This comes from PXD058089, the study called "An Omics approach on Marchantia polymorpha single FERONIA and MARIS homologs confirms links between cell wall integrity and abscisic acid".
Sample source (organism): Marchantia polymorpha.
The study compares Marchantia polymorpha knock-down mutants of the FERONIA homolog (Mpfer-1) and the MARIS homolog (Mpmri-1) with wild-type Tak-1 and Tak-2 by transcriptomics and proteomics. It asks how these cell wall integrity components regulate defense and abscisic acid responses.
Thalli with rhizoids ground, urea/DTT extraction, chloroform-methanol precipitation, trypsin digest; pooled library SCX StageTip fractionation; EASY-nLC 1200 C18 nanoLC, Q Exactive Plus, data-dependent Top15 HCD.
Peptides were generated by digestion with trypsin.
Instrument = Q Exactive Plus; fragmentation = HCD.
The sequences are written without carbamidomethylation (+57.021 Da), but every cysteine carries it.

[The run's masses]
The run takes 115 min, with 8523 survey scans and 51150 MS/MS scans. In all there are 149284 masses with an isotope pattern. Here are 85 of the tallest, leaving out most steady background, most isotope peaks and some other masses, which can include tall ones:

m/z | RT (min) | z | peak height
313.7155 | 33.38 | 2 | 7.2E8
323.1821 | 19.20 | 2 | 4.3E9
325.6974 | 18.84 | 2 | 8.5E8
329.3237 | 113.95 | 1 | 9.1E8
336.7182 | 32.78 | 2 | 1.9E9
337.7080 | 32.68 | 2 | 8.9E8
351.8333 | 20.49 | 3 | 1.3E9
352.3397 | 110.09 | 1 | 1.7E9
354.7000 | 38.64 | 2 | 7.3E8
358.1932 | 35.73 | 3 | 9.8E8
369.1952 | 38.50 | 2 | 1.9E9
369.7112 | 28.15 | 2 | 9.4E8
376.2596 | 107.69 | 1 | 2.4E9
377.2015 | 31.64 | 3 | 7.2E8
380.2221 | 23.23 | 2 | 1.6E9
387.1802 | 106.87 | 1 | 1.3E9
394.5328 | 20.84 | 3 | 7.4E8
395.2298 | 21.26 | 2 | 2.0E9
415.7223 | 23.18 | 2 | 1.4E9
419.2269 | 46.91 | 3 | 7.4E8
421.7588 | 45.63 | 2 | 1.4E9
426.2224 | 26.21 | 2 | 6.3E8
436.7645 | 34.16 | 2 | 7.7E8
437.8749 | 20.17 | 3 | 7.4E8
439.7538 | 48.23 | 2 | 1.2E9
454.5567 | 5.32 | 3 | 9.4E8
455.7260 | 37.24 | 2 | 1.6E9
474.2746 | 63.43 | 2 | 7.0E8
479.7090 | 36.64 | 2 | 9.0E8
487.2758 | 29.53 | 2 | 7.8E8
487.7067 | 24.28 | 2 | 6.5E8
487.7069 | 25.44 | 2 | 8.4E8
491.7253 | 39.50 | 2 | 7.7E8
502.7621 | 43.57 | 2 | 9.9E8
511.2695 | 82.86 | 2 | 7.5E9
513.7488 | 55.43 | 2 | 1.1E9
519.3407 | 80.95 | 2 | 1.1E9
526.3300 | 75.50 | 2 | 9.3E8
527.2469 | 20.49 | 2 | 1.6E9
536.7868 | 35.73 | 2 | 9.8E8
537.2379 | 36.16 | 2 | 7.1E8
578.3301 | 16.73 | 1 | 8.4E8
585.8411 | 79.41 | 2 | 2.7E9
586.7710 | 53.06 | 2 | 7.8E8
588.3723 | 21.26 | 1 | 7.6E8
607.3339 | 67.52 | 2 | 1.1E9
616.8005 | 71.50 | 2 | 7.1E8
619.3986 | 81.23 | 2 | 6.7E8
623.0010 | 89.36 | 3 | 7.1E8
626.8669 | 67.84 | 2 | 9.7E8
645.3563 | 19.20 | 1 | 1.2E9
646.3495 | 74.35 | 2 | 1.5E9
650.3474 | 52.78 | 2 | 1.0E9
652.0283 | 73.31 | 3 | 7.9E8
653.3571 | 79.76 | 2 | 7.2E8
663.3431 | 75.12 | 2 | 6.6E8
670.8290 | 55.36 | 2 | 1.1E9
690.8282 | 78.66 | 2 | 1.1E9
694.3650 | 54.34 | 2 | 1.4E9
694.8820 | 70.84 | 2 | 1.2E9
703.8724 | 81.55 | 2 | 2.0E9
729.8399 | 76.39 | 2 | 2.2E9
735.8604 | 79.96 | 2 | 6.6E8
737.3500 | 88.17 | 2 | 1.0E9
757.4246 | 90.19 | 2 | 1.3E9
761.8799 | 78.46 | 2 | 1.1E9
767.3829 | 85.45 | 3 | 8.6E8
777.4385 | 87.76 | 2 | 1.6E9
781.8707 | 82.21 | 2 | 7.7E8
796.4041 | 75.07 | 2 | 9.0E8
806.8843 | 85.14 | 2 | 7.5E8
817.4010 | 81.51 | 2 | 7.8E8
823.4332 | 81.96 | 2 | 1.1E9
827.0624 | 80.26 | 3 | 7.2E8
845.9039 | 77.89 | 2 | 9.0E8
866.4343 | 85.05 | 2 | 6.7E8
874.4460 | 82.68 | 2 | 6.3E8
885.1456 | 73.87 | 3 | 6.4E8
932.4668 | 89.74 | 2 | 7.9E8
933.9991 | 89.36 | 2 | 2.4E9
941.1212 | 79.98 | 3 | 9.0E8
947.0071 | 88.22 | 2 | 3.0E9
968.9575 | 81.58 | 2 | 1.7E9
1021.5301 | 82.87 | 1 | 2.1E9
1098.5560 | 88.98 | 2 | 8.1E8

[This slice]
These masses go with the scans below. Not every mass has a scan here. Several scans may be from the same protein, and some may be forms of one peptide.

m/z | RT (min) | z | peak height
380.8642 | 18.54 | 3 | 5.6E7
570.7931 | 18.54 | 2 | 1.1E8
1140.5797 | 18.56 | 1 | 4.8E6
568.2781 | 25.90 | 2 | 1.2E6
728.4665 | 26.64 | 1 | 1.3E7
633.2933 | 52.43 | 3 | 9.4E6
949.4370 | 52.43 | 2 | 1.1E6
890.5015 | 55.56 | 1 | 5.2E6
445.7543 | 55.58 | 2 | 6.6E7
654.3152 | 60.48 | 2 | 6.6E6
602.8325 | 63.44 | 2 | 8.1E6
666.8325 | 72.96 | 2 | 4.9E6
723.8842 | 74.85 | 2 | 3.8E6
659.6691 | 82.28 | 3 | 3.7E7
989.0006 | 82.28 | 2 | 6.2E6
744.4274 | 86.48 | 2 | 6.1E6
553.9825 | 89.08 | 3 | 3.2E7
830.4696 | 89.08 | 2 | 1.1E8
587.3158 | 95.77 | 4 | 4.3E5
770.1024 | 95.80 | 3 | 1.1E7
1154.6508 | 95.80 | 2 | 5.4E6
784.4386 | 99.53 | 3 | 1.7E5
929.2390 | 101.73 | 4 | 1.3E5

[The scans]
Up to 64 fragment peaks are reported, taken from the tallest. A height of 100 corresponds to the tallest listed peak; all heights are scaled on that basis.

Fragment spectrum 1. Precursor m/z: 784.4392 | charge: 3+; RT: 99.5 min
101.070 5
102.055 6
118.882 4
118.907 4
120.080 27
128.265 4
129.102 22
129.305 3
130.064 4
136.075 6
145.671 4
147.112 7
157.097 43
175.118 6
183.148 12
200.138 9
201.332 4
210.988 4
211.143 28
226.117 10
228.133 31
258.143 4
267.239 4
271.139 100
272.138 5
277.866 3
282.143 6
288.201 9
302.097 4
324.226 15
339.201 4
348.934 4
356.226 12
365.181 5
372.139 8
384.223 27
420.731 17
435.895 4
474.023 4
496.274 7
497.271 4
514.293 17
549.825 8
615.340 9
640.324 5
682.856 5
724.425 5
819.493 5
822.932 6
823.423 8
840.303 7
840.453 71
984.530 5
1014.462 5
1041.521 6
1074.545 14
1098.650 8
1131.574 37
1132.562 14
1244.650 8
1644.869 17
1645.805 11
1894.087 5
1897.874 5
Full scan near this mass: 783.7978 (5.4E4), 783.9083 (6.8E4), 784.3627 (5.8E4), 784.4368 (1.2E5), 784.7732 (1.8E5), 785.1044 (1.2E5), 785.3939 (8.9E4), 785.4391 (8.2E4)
Proposed peptide: (carb)-LNLPILPTTTIGSFPQTPELR - fairly high, 90%
From: 5-methyltetrahydropteroyltriglutamate--homocysteine S-methyltransferase (Mp_1g04570, A0AAF6ALH6)
Fragment annotation: imm Q (101.070); imm E (102.055); imm F (120.080); a1 (129.102); b1 (157.097); y1 (175.118); internal-LP-CO (183.148); internal-NL-CO (200.138); internal-LP (211.143); internal-PQ (226.117); internal-NL (228.133); internal-IGS (258.143); b2 (271.139); y2 (288.201); internal-LPI (324.226); a3 (356.226); b3 (384.223); y7^2+ (420.731); y4-NH3 (497.271); y4 (514.293); y5 (615.340); y15^2+ (822.932); y7-NH3 (823.423); y7 (840.453); y18^2+ (984.530); y9 (1074.545); y10 (1131.574); y11 (1244.650); y15 (1644.869)

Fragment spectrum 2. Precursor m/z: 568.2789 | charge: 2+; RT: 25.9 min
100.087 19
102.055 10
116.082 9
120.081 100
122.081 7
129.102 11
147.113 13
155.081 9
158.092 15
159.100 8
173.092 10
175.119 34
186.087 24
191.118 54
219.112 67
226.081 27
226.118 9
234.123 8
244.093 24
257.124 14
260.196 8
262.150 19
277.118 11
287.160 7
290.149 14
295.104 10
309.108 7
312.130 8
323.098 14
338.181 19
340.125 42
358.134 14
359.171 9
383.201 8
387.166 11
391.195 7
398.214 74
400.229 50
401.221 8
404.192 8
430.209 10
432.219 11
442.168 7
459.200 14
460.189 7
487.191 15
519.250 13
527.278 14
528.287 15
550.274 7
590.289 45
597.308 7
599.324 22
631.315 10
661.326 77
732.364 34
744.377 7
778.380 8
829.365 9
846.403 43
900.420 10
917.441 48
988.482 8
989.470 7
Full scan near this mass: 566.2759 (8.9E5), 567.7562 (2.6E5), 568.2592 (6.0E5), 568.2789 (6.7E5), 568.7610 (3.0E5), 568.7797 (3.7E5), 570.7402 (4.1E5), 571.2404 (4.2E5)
Proposed peptide: FAANAAAQESR - high, 99%
From: 5-methyltetrahydropteroyltriglutamate--homocysteine S-methyltransferase (Mp_1g04570, A0AAF6ALH6)
Fragment annotation: imm E (102.055); imm F (120.081); y1-NH3 (158.092); y1 (175.119); internal-AN (186.087); a2 (191.118); b2 (219.112); internal-AAN (257.124); y2 (262.150); b3 (290.149); b4-NH3 (387.166); y3 (391.195); b4 (404.192); y4 (519.250); y5 (590.289); y6 (661.326); y7 (732.364); y8 (846.403); y9-NH3 (900.420); y9 (917.441); y10 (988.482)

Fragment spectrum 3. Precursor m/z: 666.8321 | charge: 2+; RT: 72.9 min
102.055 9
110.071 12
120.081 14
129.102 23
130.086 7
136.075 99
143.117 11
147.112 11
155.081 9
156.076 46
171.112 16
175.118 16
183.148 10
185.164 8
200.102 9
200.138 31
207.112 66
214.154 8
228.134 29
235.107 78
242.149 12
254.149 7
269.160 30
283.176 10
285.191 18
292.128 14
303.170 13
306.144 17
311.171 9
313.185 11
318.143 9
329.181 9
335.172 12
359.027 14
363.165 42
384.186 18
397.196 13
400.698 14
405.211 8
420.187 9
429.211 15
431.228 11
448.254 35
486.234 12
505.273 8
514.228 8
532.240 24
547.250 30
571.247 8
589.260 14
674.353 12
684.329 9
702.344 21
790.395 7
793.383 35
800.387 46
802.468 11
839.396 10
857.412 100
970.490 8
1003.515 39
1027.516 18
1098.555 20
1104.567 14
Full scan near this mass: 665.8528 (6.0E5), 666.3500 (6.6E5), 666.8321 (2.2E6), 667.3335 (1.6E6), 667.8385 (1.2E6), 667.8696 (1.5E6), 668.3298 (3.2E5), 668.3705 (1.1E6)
Proposed peptide: YAAGIGPGVYDIH - high, 99%
From: 5-methyltetrahydropteroyltriglutamate--homocysteine S-methyltransferase (Mp_1g04570, A0AAF6ALH6)
Fragment annotation: imm H (110.071); imm Y (136.075); internal-GI-CO (143.117); internal-GP (155.081); y1 (156.076); internal-GI (171.112); internal-AAG (200.102); a2 (207.112); internal-GIG (228.134); b2 (235.107); internal-AGI (242.149); internal-PGV (254.149); y2 (269.160); b3 (306.144); internal-GPGV (311.171); internal-AAGI (313.185); a4 (335.172); b4 (363.165); y3 (384.186); y7^2+ (400.698); y8^2+ (429.211); internal-PGVYD (532.240); y4 (547.250); y7 (800.387); y8-H2O (839.396); y8 (857.412); y9 (970.490); y10 (1027.516); y11 (1098.555)

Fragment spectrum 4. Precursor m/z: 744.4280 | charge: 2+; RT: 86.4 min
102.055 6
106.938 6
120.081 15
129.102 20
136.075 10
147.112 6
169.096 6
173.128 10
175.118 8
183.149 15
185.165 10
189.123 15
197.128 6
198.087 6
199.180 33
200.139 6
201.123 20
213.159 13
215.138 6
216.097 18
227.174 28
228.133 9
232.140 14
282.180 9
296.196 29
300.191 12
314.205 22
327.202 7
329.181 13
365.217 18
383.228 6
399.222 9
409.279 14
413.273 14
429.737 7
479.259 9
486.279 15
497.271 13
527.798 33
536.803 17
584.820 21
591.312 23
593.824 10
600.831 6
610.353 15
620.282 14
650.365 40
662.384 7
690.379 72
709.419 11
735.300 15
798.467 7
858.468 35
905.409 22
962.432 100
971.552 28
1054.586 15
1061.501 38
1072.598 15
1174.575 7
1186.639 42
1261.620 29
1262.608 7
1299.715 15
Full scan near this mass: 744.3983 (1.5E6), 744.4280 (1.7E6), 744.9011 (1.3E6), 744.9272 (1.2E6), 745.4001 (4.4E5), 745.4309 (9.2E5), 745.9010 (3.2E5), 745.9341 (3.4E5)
Proposed peptide: KYAEVVPALTNLVA - high, 99%
From: 5-methyltetrahydropteroyltriglutamate--homocysteine S-methyltransferase (Mp_1g04570, A0AAF6ALH6)
Fragment annotation: imm E (102.055); imm Y (136.075); y2 (189.123); internal-PAL (282.180); internal-VVP (296.196); internal-NLV (327.202); internal-LTN (329.181); internal-PALT (383.228); y4-NH3 (399.222); b8^2+ (429.737); b9^2+ (486.279); internal-PALTN (497.271); b10-H2O^2+ (527.798); b10^2+ (536.803); b11-H2O^2+ (584.820); b5 (591.312); b11^2+ (593.824); internal-PALTNL (610.353); b12^2+ (650.365); a6 (662.384); b6 (690.379); y8 (798.467); b8 (858.468); b9 (971.552); b10-H2O (1054.586); b10 (1072.598); b11 (1186.639); b12 (1299.715)

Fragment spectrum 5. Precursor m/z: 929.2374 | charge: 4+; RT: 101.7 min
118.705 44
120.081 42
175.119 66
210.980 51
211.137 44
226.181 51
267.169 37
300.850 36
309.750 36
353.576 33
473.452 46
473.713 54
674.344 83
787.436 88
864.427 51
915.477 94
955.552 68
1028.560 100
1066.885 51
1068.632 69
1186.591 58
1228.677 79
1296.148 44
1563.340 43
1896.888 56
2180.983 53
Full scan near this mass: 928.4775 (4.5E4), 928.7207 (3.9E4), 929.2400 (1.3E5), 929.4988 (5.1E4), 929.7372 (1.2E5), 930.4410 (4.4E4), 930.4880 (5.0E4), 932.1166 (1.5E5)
Proposed peptide: STTCLQIALAIKDEVEDLEANGITVIQIDEAALR selected as M+1 - low, 40% / STTCLQIALAIKDEVEDLEAN(deam)GITVIQIDEAALR - very low, 20%
Deamidation and a 13C precursor both add about 1 Da.
From: 5-methyltetrahydropteroyltriglutamate--homocysteine S-methyltransferase (Mp_1g04570, A0AAF6ALH6), if the peptide is right
Fragment annotation for the leading candidate: y1 (175.119); y6 (674.344); y7 (787.436); y8 (915.477); y9 (1028.560); b22^2+ (1186.591); y11 (1228.677)

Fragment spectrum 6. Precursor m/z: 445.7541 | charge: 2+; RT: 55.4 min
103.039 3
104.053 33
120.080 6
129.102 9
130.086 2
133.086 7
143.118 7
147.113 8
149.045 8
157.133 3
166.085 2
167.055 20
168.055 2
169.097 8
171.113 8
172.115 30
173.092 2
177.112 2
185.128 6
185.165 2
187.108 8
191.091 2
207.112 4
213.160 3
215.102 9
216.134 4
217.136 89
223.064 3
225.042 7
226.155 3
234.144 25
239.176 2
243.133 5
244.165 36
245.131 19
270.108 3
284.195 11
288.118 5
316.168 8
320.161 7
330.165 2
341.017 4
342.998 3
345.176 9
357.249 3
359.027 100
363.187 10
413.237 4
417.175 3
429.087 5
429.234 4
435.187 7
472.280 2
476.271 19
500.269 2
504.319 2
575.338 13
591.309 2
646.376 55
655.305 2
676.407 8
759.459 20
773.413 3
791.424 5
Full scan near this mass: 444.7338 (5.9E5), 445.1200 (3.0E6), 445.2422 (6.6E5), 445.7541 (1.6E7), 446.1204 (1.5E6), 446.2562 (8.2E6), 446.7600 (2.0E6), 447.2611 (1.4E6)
Proposed peptide: MLAVLESK - high, 99%
From: 5-methyltetrahydropteroyltriglutamate--homocysteine S-methyltransferase (Mp_1g04570, A0AAF6ALH6)
Fragment annotation: imm M (104.053); y1-H2O (129.102); y1-NH3 (130.086); internal-AV-CO (143.118); y1 (147.113); internal-LA-CO (157.133); internal-AV (171.113); internal-LA (185.128); internal-VL-CO (185.165); internal-VL (213.160); y2-H2O (216.134); a2 (217.136); y2 (234.144); internal-LE (243.133); b2 (245.131); internal-LAV (284.195); b3 (316.168); internal-LES (330.165); y3-H2O (345.176); y3 (363.187); internal-AVLE (413.237); internal-VLES (429.234); y4 (476.271); y5 (575.338); y6 (646.376); y7 (759.459)

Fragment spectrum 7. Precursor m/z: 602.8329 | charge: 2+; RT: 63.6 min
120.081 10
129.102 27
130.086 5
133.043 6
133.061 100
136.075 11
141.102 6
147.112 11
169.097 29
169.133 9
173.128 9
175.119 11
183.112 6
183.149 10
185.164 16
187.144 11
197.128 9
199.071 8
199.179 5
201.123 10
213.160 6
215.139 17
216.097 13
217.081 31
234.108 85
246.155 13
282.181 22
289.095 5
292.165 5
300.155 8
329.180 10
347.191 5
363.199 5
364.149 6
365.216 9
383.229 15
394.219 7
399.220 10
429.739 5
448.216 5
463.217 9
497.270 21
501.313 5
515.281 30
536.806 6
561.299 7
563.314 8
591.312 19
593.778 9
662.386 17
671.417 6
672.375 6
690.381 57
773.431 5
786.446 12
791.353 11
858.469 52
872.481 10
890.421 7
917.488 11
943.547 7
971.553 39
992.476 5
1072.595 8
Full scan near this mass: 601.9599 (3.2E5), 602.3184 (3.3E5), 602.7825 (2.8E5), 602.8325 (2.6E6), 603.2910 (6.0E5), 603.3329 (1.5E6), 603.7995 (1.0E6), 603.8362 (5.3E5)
Compared with scan 4, the neutral mass is about 283.19 Da lighter. Recurring here: scan 4's b5, b6, b8, b8^2+, b9, b10 and b10^2+. Shifted by that mass: scan 4's y8 to 515.281 (y5 here).
Proposed peptide: KYAEVVPALTN - high, 99%
From: 5-methyltetrahydropteroyltriglutamate--homocysteine S-methyltransferase (Mp_1g04570, A0AAF6ALH6)
Fragment annotation: y1 (133.061); imm Y (136.075); internal-PA-CO (141.102); internal-PA (169.097); internal-VP-CO (169.133); internal-LT-CO (187.144); internal-VP (197.128); internal-LT (215.139); y2-H2O (216.097); y2-NH3 (217.081); y2 (234.108); internal-PAL (282.181); b2 (292.165); internal-AEV (300.155); y3-H2O (329.180); y3 (347.191); b3 (363.199); internal-YAE (364.149); internal-PALT (383.229); b7^2+ (394.219); internal-AEVV (399.220); b8^2+ (429.739); internal-YAEV (463.217); y5-H2O (497.270); y5 (515.281); b10^2+ (536.806); a5 (563.314); b5 (591.312); a6 (662.386); b6-H2O (672.375); b6 (690.381); b8 (858.469); b9 (971.553); b10 (1072.595)

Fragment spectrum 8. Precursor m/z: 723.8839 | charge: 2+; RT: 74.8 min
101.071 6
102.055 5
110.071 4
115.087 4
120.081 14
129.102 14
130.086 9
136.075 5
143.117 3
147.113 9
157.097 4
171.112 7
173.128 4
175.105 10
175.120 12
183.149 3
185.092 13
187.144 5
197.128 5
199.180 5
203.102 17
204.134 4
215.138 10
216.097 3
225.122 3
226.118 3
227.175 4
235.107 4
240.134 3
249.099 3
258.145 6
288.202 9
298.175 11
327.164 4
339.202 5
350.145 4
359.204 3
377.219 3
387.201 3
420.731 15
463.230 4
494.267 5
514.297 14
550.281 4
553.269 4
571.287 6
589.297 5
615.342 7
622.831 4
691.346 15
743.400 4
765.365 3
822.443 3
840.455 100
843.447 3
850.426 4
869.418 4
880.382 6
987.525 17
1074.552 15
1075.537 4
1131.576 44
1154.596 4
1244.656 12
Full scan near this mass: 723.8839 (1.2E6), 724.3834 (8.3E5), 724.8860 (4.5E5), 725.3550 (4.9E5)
Against scan 1, the neutral mass is about 904.54 Da lighter. The peaks in common include scan 1's y2, y4, y5, y7, y7^2+, y9, y10 and y11.
Proposed peptide: TTIGSFPQTPELR - high, 99%
From: 5-methyltetrahydropteroyltriglutamate--homocysteine S-methyltransferase (Mp_1g04570, A0AAF6ALH6)
Fragment annotation: imm Q (101.071); imm E (102.055); imm F (120.081); internal-IG-CO (143.117); internal-IG (171.112); a2 (175.105); y1 (175.120); b2-H2O (185.092); internal-TI-CO (187.144); internal-TI-H2O (197.128); b2 (203.102); internal-TI (215.138); internal-PQ (226.118); internal-SF (235.107); internal-IGS-H2O (240.134); internal-IGS (258.145); y2 (288.202); b3-H2O (298.175); internal-PQT (327.164); y7^2+ (420.731); y8^2+ (494.267); y4 (514.297); b6-H2O (589.297); y5 (615.342); y11^2+ (622.831); y6 (743.400); y7-H2O (822.443); y7 (840.455); y8 (987.525); y9 (1074.552); y10 (1131.576); y11 (1244.656)

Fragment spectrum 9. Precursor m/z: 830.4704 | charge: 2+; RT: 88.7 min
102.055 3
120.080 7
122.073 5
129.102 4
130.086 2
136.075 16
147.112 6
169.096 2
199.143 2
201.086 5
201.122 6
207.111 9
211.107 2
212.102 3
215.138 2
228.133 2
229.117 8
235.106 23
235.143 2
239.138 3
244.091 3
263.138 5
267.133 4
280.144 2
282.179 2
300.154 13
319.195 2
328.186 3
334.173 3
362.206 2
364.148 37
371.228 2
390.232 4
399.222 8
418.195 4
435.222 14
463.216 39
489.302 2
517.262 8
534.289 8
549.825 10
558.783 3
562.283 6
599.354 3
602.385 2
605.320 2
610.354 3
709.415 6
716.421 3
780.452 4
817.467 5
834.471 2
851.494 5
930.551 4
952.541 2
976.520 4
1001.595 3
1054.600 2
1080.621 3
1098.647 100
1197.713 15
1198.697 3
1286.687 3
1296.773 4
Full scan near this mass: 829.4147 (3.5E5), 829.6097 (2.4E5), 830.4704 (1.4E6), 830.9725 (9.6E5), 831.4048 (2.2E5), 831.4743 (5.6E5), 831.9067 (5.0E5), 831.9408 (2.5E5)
Proposed peptide: YAEVVPALTNLVAATK - high, 99%
From: 5-methyltetrahydropteroyltriglutamate--homocysteine S-methyltransferase (Mp_1g04570, A0AAF6ALH6)
Fragment annotation: imm E (102.055); y1-H2O (129.102); y1-NH3 (130.086); imm Y (136.075); y1 (147.112); internal-PA (169.096); internal-VV (199.143); internal-AE (201.086); internal-EV-CO (201.122); a2 (207.111); internal-EV-H2O (211.107); internal-LT (215.138); internal-NL (228.133); internal-EV (229.117); b2 (235.106); internal-PAL (282.179); internal-AEV (300.154); y3 (319.195); internal-EVV (328.186); b3 (364.148); y4 (390.232); internal-AEVV (399.222); a4 (435.222); b4 (463.216); y5 (489.302); a5 (534.289); y11^2+ (549.825); b5 (562.283); y12^2+ (599.354); y6 (602.385); internal-PALTNL (610.354); y7 (716.421); y8 (817.467); y9 (930.551); y10 (1001.595); y11 (1098.647); y12 (1197.713); y13 (1296.773)

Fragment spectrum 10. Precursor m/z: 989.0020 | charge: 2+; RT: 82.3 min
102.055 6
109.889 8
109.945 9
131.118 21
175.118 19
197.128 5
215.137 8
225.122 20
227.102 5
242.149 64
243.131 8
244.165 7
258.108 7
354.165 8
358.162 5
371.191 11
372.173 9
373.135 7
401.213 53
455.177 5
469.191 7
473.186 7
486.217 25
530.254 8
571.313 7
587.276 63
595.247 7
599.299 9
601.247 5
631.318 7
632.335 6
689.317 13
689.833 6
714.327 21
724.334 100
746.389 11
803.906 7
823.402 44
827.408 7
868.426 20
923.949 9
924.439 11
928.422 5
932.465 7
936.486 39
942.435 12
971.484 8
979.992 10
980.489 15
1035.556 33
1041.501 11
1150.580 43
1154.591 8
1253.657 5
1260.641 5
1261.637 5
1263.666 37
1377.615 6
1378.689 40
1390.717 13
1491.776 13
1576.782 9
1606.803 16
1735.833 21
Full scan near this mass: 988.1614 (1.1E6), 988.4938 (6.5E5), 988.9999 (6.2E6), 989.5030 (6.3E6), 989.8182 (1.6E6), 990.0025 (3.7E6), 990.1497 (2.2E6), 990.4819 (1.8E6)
Proposed peptide: LQEDLDLDVLVHGEPER - high, 99%
From: 5-methyltetrahydropteroyltriglutamate--homocysteine S-methyltransferase (Mp_1g04570, A0AAF6ALH6)
Fragment annotation: imm E (102.055); y1 (175.118); b2-NH3 (225.122); internal-EP (227.102); b2 (242.149); internal-QE (258.108); b3-NH3 (354.165); internal-EDL (358.162); b3 (371.191); internal-QED (373.135); y3 (401.213); b4-NH3 (469.191); internal-EDLD (473.186); b4 (486.217); y4 (530.254); y5 (587.276); b5 (599.299); y11^2+ (632.335); b6 (714.327); y6 (724.334); y13^2+ (746.389); y14^2+ (803.906); y7 (823.402); b7 (827.408); y15^2+ (868.426); y16-NH3^2+ (923.949); y8 (936.486); b8 (942.435); prec-H2O^2+ (979.992); prec-NH3^2+ (980.489); y9 (1035.556); b9 (1041.501); y10 (1150.580); b10 (1154.591); b11 (1253.657); y11 (1263.666); y12 (1378.689); b12 (1390.717); y13 (1491.776); b14 (1576.782); y14 (1606.803); y15 (1735.833)

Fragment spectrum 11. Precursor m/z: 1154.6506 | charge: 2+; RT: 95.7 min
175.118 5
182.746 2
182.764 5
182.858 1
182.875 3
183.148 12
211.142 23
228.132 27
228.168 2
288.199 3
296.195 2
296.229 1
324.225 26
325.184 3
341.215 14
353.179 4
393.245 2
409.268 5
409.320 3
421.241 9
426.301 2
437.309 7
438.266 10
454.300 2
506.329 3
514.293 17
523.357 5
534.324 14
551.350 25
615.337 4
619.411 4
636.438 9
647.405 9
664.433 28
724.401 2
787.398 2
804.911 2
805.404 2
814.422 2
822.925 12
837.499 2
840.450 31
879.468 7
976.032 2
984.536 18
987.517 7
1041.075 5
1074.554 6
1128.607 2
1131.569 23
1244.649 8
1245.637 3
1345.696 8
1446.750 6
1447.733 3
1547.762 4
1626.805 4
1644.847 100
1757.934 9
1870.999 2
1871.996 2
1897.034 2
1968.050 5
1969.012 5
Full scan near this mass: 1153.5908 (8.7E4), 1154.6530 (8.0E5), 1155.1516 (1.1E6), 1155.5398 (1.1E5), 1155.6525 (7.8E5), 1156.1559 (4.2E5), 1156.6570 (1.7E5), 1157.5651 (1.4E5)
Compared with scan 1, the neutral mass is about 43.01 Da lighter. Shared peaks include scan 1's y5, y7, y9, y10, y11, y15, y15^2+ and y18^2+. Moved by the same mass: that scan's b2 to 228.132, b3 to 341.215.
Proposed peptide: LNLPILPTTTIGSFPQTPELR - high, 98%
From: 5-methyltetrahydropteroyltriglutamate--homocysteine S-methyltransferase (Mp_1g04570, A0AAF6ALH6)
Fragment annotation: y1 (175.118); internal-LP-CO (183.148); internal-LP (211.142); b2 (228.132); y2 (288.199); internal-LPI (324.225); internal-NLP (325.184); b3 (341.215); b4-NH3 (421.241); internal-LPIL (437.309); b4 (438.266); y4 (514.293); a5 (523.357); b5-NH3 (534.324); b5 (551.350); y5 (615.337); a6 (636.438); b6-NH3 (647.405); b6 (664.433); y15^2+ (822.925); y7 (840.450); y16^2+ (879.468); y18^2+ (984.536); y8 (987.517); y19^2+ (1041.075); y9 (1074.554); y10 (1131.569); y11 (1244.649); y12 (1345.696); y13 (1446.750); y15 (1644.847); y16 (1757.934); y17 (1870.999); y17 M+1 (1871.996); y18 (1968.050)

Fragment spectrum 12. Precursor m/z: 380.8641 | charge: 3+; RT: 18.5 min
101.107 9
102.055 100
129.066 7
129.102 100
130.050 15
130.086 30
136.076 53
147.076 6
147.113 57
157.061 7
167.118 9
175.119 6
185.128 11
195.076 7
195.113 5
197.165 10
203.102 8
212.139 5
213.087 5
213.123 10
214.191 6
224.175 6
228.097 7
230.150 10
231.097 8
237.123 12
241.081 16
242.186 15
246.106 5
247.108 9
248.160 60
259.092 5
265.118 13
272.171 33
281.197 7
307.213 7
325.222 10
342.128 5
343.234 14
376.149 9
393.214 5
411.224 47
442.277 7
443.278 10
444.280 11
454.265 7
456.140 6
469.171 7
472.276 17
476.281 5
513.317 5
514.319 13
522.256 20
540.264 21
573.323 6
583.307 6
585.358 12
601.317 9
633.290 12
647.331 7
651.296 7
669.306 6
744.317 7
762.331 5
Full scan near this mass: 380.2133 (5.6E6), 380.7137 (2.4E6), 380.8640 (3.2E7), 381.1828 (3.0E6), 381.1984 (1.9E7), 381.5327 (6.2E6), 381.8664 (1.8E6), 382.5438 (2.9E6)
Proposed peptide: KITEEEYTK - high, 99%
From: 5-methyltetrahydropteroyltriglutamate--homocysteine S-methyltransferase (Mp_1g04570, A0AAF6ALH6)
Fragment annotation: a1 (101.107); imm E (102.055); y1-H2O (129.102); y1-NH3 (130.086); imm Y (136.076); y1 (147.113); internal-TE-CO (203.102); internal-TE-H2O (213.087); a2 (214.191); b2-H2O (224.175); y2-H2O (230.150); internal-TE (231.097); internal-YT-CO (237.123); internal-EE-H2O (241.081); b2 (242.186); internal-YT-H2O (247.108); y2 (248.160); internal-EE (259.092); internal-YT (265.118); b3-H2O (325.222); b3 (343.234); y3-H2O (393.214); y3 (411.224); a4 (444.280); b4-H2O (454.265); b4 (472.276); y4-H2O (522.256); y4 (540.264); a5 (573.323); b5-H2O (583.307); b5 (601.317); y5-H2O (651.296); y5 (669.306)

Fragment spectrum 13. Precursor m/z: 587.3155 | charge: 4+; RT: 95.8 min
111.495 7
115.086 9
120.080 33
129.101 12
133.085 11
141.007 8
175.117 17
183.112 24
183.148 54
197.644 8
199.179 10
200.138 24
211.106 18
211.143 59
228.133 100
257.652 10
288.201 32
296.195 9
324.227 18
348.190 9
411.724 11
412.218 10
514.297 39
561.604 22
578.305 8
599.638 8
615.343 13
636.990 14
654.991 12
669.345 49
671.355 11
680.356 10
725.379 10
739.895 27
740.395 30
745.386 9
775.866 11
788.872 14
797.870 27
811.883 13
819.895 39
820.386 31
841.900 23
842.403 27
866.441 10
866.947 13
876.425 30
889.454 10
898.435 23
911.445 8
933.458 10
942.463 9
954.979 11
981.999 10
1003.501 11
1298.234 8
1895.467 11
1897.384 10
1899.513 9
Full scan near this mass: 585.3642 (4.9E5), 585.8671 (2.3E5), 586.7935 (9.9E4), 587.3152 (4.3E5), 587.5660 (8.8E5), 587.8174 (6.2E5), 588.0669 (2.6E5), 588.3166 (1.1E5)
Proposed peptide: no confident match

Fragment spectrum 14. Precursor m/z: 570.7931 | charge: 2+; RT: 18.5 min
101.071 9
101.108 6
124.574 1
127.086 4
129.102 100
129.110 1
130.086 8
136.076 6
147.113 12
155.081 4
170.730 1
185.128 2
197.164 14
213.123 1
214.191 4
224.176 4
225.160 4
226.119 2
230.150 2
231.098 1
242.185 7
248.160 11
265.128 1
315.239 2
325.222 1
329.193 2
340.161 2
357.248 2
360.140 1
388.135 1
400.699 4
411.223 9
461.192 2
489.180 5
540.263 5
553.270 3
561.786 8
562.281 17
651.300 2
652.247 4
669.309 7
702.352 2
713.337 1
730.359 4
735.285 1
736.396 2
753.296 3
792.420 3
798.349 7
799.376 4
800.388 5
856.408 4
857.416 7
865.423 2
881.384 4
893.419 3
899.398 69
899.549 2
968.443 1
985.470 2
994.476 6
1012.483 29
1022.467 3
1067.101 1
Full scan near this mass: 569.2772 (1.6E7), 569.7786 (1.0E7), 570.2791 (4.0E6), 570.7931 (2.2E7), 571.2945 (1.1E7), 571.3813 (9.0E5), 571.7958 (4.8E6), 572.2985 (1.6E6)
Same neutral mass as scan 12, in a different charge state and at about the same time. Shared peaks include scan 12's b2, y1, y2, y3, y4 and y5.
Proposed peptide: KITEEEYTK - high, 99%
From: 5-methyltetrahydropteroyltriglutamate--homocysteine S-methyltransferase (Mp_1g04570, A0AAF6ALH6)
Fragment annotation: a1 (101.108); y1-H2O (129.102); y1-NH3 (130.086); imm Y (136.076); y1 (147.113); a2 (214.191); b2-H2O (224.176); b2-NH3 (225.160); y2-H2O (230.150); internal-TE (231.098); b2 (242.185); y2 (248.160); a3 (315.239); b3-H2O (325.222); internal-TEE (360.140); internal-EEE (388.135); y3 (411.223); internal-TEEE (489.180); y4 (540.263); prec-H2O^2+ (561.786); prec-NH3^2+ (562.281); y5-H2O (651.300); y5 (669.309); b6-NH3 (713.337); b6 (730.359); y6 (798.349); a7 (865.423); y7-H2O (881.384); b7 (893.419); y7 (899.398); b8 (994.476); y8 (1012.483)

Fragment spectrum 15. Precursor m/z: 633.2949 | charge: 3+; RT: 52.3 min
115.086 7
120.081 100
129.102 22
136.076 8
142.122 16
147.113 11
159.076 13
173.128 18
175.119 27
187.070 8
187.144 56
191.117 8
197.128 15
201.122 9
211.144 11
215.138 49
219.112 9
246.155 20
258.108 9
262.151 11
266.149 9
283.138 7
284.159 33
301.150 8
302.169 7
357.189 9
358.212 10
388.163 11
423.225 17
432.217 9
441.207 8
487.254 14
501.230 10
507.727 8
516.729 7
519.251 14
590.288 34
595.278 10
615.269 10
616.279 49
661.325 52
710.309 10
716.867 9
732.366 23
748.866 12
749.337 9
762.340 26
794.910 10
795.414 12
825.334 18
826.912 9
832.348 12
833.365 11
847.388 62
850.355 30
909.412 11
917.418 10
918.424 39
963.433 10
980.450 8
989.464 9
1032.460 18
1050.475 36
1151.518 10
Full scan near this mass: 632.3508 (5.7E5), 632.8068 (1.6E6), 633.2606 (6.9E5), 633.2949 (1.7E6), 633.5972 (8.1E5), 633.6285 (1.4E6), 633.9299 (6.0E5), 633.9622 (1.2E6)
Compared with scan 2, the neutral mass is about 762.32 Da heavier. Recurring here: scan 2's y1, y2, y4, y5, y6 and y7.
Proposed peptide: GNKDEAFFAAN(deam)AAAQESR - high, 99%
From: 5-methyltetrahydropteroyltriglutamate--homocysteine S-methyltransferase (Mp_1g04570, A0AAF6ALH6)
Fragment annotation: imm F (120.081); y1 (175.119); internal-AAN(deam) (258.108); y2 (262.151); b3-NH3 (283.138); y4 (519.251); y5 (590.288); b6 (615.269); y6 (661.325); y7 (732.366); b7 (762.340); y8 (847.388); b8 (909.412); y9 (918.424); b9 (980.450); y10 (989.464)

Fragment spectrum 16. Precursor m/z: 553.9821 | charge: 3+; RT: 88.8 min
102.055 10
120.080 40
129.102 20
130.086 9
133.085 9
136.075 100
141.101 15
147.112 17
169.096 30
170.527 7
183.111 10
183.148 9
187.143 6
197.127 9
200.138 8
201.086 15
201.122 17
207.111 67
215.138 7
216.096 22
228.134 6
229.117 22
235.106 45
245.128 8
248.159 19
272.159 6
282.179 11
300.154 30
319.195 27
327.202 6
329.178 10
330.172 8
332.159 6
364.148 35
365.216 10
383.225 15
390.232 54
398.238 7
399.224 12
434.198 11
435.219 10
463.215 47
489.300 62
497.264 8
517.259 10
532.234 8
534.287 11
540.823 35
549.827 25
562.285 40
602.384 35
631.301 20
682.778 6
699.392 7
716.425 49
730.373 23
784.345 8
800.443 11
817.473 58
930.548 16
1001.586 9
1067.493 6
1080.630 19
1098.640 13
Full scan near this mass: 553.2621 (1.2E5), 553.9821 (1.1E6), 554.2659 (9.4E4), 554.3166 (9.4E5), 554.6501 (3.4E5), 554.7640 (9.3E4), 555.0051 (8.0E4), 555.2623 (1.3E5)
The same neutral mass as scan 9, in a different charge state and at about the same time. The peaks in common include that scan's y5, y6, y7, y8, y9, y10, y11 and y11^2+.
Proposed peptide: YAEVVPALTNLVAATK - high, 99%
From: 5-methyltetrahydropteroyltriglutamate--homocysteine S-methyltransferase (Mp_1g04570, A0AAF6ALH6)
Fragment annotation: imm E (102.055); y1-H2O (129.102); y1-NH3 (130.086); imm Y (136.075); internal-PA-CO (141.101); y1 (147.112); internal-PA (169.096); internal-LT-CO (187.143); internal-VP (197.127); internal-NL-CO (200.138); internal-AE (201.086); internal-EV-CO (201.122); a2 (207.111); internal-LT (215.138); internal-TN (216.096); internal-NL (228.134); internal-EV (229.117); b2 (235.106); y2 (248.159); internal-PAL (282.179); internal-AEV (300.154); y3 (319.195); internal-NLV (327.202); internal-LTN (329.178); b3 (364.148); internal-PALT (383.225); y4 (390.232); internal-NLVA (398.238); internal-AEVV (399.224); a4 (435.219); b4 (463.215); y5 (489.300); a5 (534.287); y11-H2O^2+ (540.823); y11^2+ (549.827); b5 (562.285); y6 (602.384); y7-NH3 (699.392); y7 (716.425); b7 (730.373); y8-NH3 (800.443); y8 (817.473); y9 (930.548); y10 (1001.586); y11-H2O (1080.630); y11 (1098.640)

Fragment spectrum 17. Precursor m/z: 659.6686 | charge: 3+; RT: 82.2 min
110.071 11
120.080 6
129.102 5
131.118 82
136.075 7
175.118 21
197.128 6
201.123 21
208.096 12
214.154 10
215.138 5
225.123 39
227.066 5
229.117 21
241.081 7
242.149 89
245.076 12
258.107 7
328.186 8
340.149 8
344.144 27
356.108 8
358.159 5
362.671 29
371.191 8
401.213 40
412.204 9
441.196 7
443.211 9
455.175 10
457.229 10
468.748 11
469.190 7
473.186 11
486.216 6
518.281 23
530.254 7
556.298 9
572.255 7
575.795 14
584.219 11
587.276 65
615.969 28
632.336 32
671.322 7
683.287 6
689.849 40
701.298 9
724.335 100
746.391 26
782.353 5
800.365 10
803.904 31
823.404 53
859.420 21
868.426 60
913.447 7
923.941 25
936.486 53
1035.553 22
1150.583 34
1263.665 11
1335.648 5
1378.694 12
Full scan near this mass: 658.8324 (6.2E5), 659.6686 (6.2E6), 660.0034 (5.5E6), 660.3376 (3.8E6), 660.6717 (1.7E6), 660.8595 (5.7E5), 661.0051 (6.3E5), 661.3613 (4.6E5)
Same neutral mass as scan 10, in a different charge state and at about the same time. Shared peaks include scan 10's y9, y10, y11, y11^2+, y12, y13^2+, y14^2+ and y15^2+.
Proposed peptide: LQEDLDLDVLVHGEPER - high, 99%
From: 5-methyltetrahydropteroyltriglutamate--homocysteine S-methyltransferase (Mp_1g04570, A0AAF6ALH6)
Fragment annotation: imm H (110.071); y1 (175.118); internal-DL-CO (201.123); a2 (214.154); b2-NH3 (225.123); internal-ED-H2O (227.066); internal-DL (229.117); b2 (242.149); internal-ED (245.076); internal-QE (258.107); internal-LDV (328.186); internal-EDL-H2O (340.149); internal-DLD (344.144); internal-EDL (358.159); y6^2+ (362.671); b3 (371.191); y3 (401.213); y7^2+ (412.204); internal-DLDV (443.211); internal-DLDL (457.229); y8^2+ (468.748); b4-NH3 (469.190); internal-EDLD (473.186); b4 (486.216); y9^2+ (518.281); y4 (530.254); y10^2+ (575.795); y5 (587.276); y11^2+ (632.336); y12^2+ (689.849); y6 (724.335); y13^2+ (746.391); y14^2+ (803.904); y7 (823.404); y15-H2O^2+ (859.420); y15^2+ (868.426); y16-NH3^2+ (923.941); y8 (936.486); y9 (1035.553); y10 (1150.583); y11 (1263.665); y12 (1378.694)

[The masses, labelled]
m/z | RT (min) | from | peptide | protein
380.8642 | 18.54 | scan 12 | KITEEEYTK | 5-methyltetrahydropteroyltriglutamate--homocysteine S-methyltransferase (A0AAF6ALH6)
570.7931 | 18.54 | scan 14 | KITEEEYTK | 5-methyltetrahydropteroyltriglutamate--homocysteine S-methyltransferase (A0AAF6ALH6)
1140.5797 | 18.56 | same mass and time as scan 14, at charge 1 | KITEEEYTK | 5-methyltetrahydropteroyltriglutamate--homocysteine S-methyltransferase (A0AAF6ALH6)
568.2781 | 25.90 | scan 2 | FAANAAAQESR | 5-methyltetrahydropteroyltriglutamate--homocysteine S-methyltransferase (A0AAF6ALH6)
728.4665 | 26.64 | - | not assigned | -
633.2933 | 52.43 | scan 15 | GNKDEAFFAAN(deam)AAAQESR | 5-methyltetrahydropteroyltriglutamate--homocysteine S-methyltransferase (A0AAF6ALH6)
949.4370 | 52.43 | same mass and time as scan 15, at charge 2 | GNKDEAFFAAN(deam)AAAQESR | 5-methyltetrahydropteroyltriglutamate--homocysteine S-methyltransferase (A0AAF6ALH6)
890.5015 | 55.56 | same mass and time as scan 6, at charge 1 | MLAVLESK | 5-methyltetrahydropteroyltriglutamate--homocysteine S-methyltransferase (A0AAF6ALH6)
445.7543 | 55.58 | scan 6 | MLAVLESK | 5-methyltetrahydropteroyltriglutamate--homocysteine S-methyltransferase (A0AAF6ALH6)
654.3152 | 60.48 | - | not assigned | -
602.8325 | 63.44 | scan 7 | KYAEVVPALTN | 5-methyltetrahydropteroyltriglutamate--homocysteine S-methyltransferase (A0AAF6ALH6)
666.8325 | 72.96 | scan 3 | YAAGIGPGVYDIH | 5-methyltetrahydropteroyltriglutamate--homocysteine S-methyltransferase (A0AAF6ALH6)
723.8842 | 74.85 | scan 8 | TTIGSFPQTPELR | 5-methyltetrahydropteroyltriglutamate--homocysteine S-methyltransferase (A0AAF6ALH6)
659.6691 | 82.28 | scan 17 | LQEDLDLDVLVHGEPER | 5-methyltetrahydropteroyltriglutamate--homocysteine S-methyltransferase (A0AAF6ALH6)
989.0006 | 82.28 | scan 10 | LQEDLDLDVLVHGEPER | 5-methyltetrahydropteroyltriglutamate--homocysteine S-methyltransferase (A0AAF6ALH6)
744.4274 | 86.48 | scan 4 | KYAEVVPALTNLVA | 5-methyltetrahydropteroyltriglutamate--homocysteine S-methyltransferase (A0AAF6ALH6)
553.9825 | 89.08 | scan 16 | YAEVVPALTNLVAATK | 5-methyltetrahydropteroyltriglutamate--homocysteine S-methyltransferase (A0AAF6ALH6)
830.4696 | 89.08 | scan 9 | YAEVVPALTNLVAATK | 5-methyltetrahydropteroyltriglutamate--homocysteine S-methyltransferase (A0AAF6ALH6)
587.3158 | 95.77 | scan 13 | not assigned | -
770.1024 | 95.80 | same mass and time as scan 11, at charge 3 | LNLPILPTTTIGSFPQTPELR | 5-methyltetrahydropteroyltriglutamate--homocysteine S-methyltransferase (A0AAF6ALH6)
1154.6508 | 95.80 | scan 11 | LNLPILPTTTIGSFPQTPELR | 5-methyltetrahydropteroyltriglutamate--homocysteine S-methyltransferase (A0AAF6ALH6)
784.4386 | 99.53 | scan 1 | (carb)-LNLPILPTTTIGSFPQTPELR | 5-methyltetrahydropteroyltriglutamate--homocysteine S-methyltransferase (A0AAF6ALH6)
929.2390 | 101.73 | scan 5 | STTCLQIALAIKDEVEDLEANGITVIQIDEAALR selected as M+1 (only a guess) | 5-methyltetrahydropteroyltriglutamate--homocysteine S-methyltransferase (A0AAF6ALH6), if the peptide is right

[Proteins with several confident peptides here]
- Scans 1, 2, 3, 4, 6, 7, 8, 9, 10, 11, 12, 14, 15, 16 and 17: 11 peptides of 5-methyltetrahydropteroyltriglutamate--homocysteine S-methyltransferase (Mp_1g04570, A0AAF6ALH6). These scans cover residues 450-467, 507-527, 537-545, 557-573, 769-781, 798-805 and 819-835 of its 845 residues. Scan 5 may belong here too.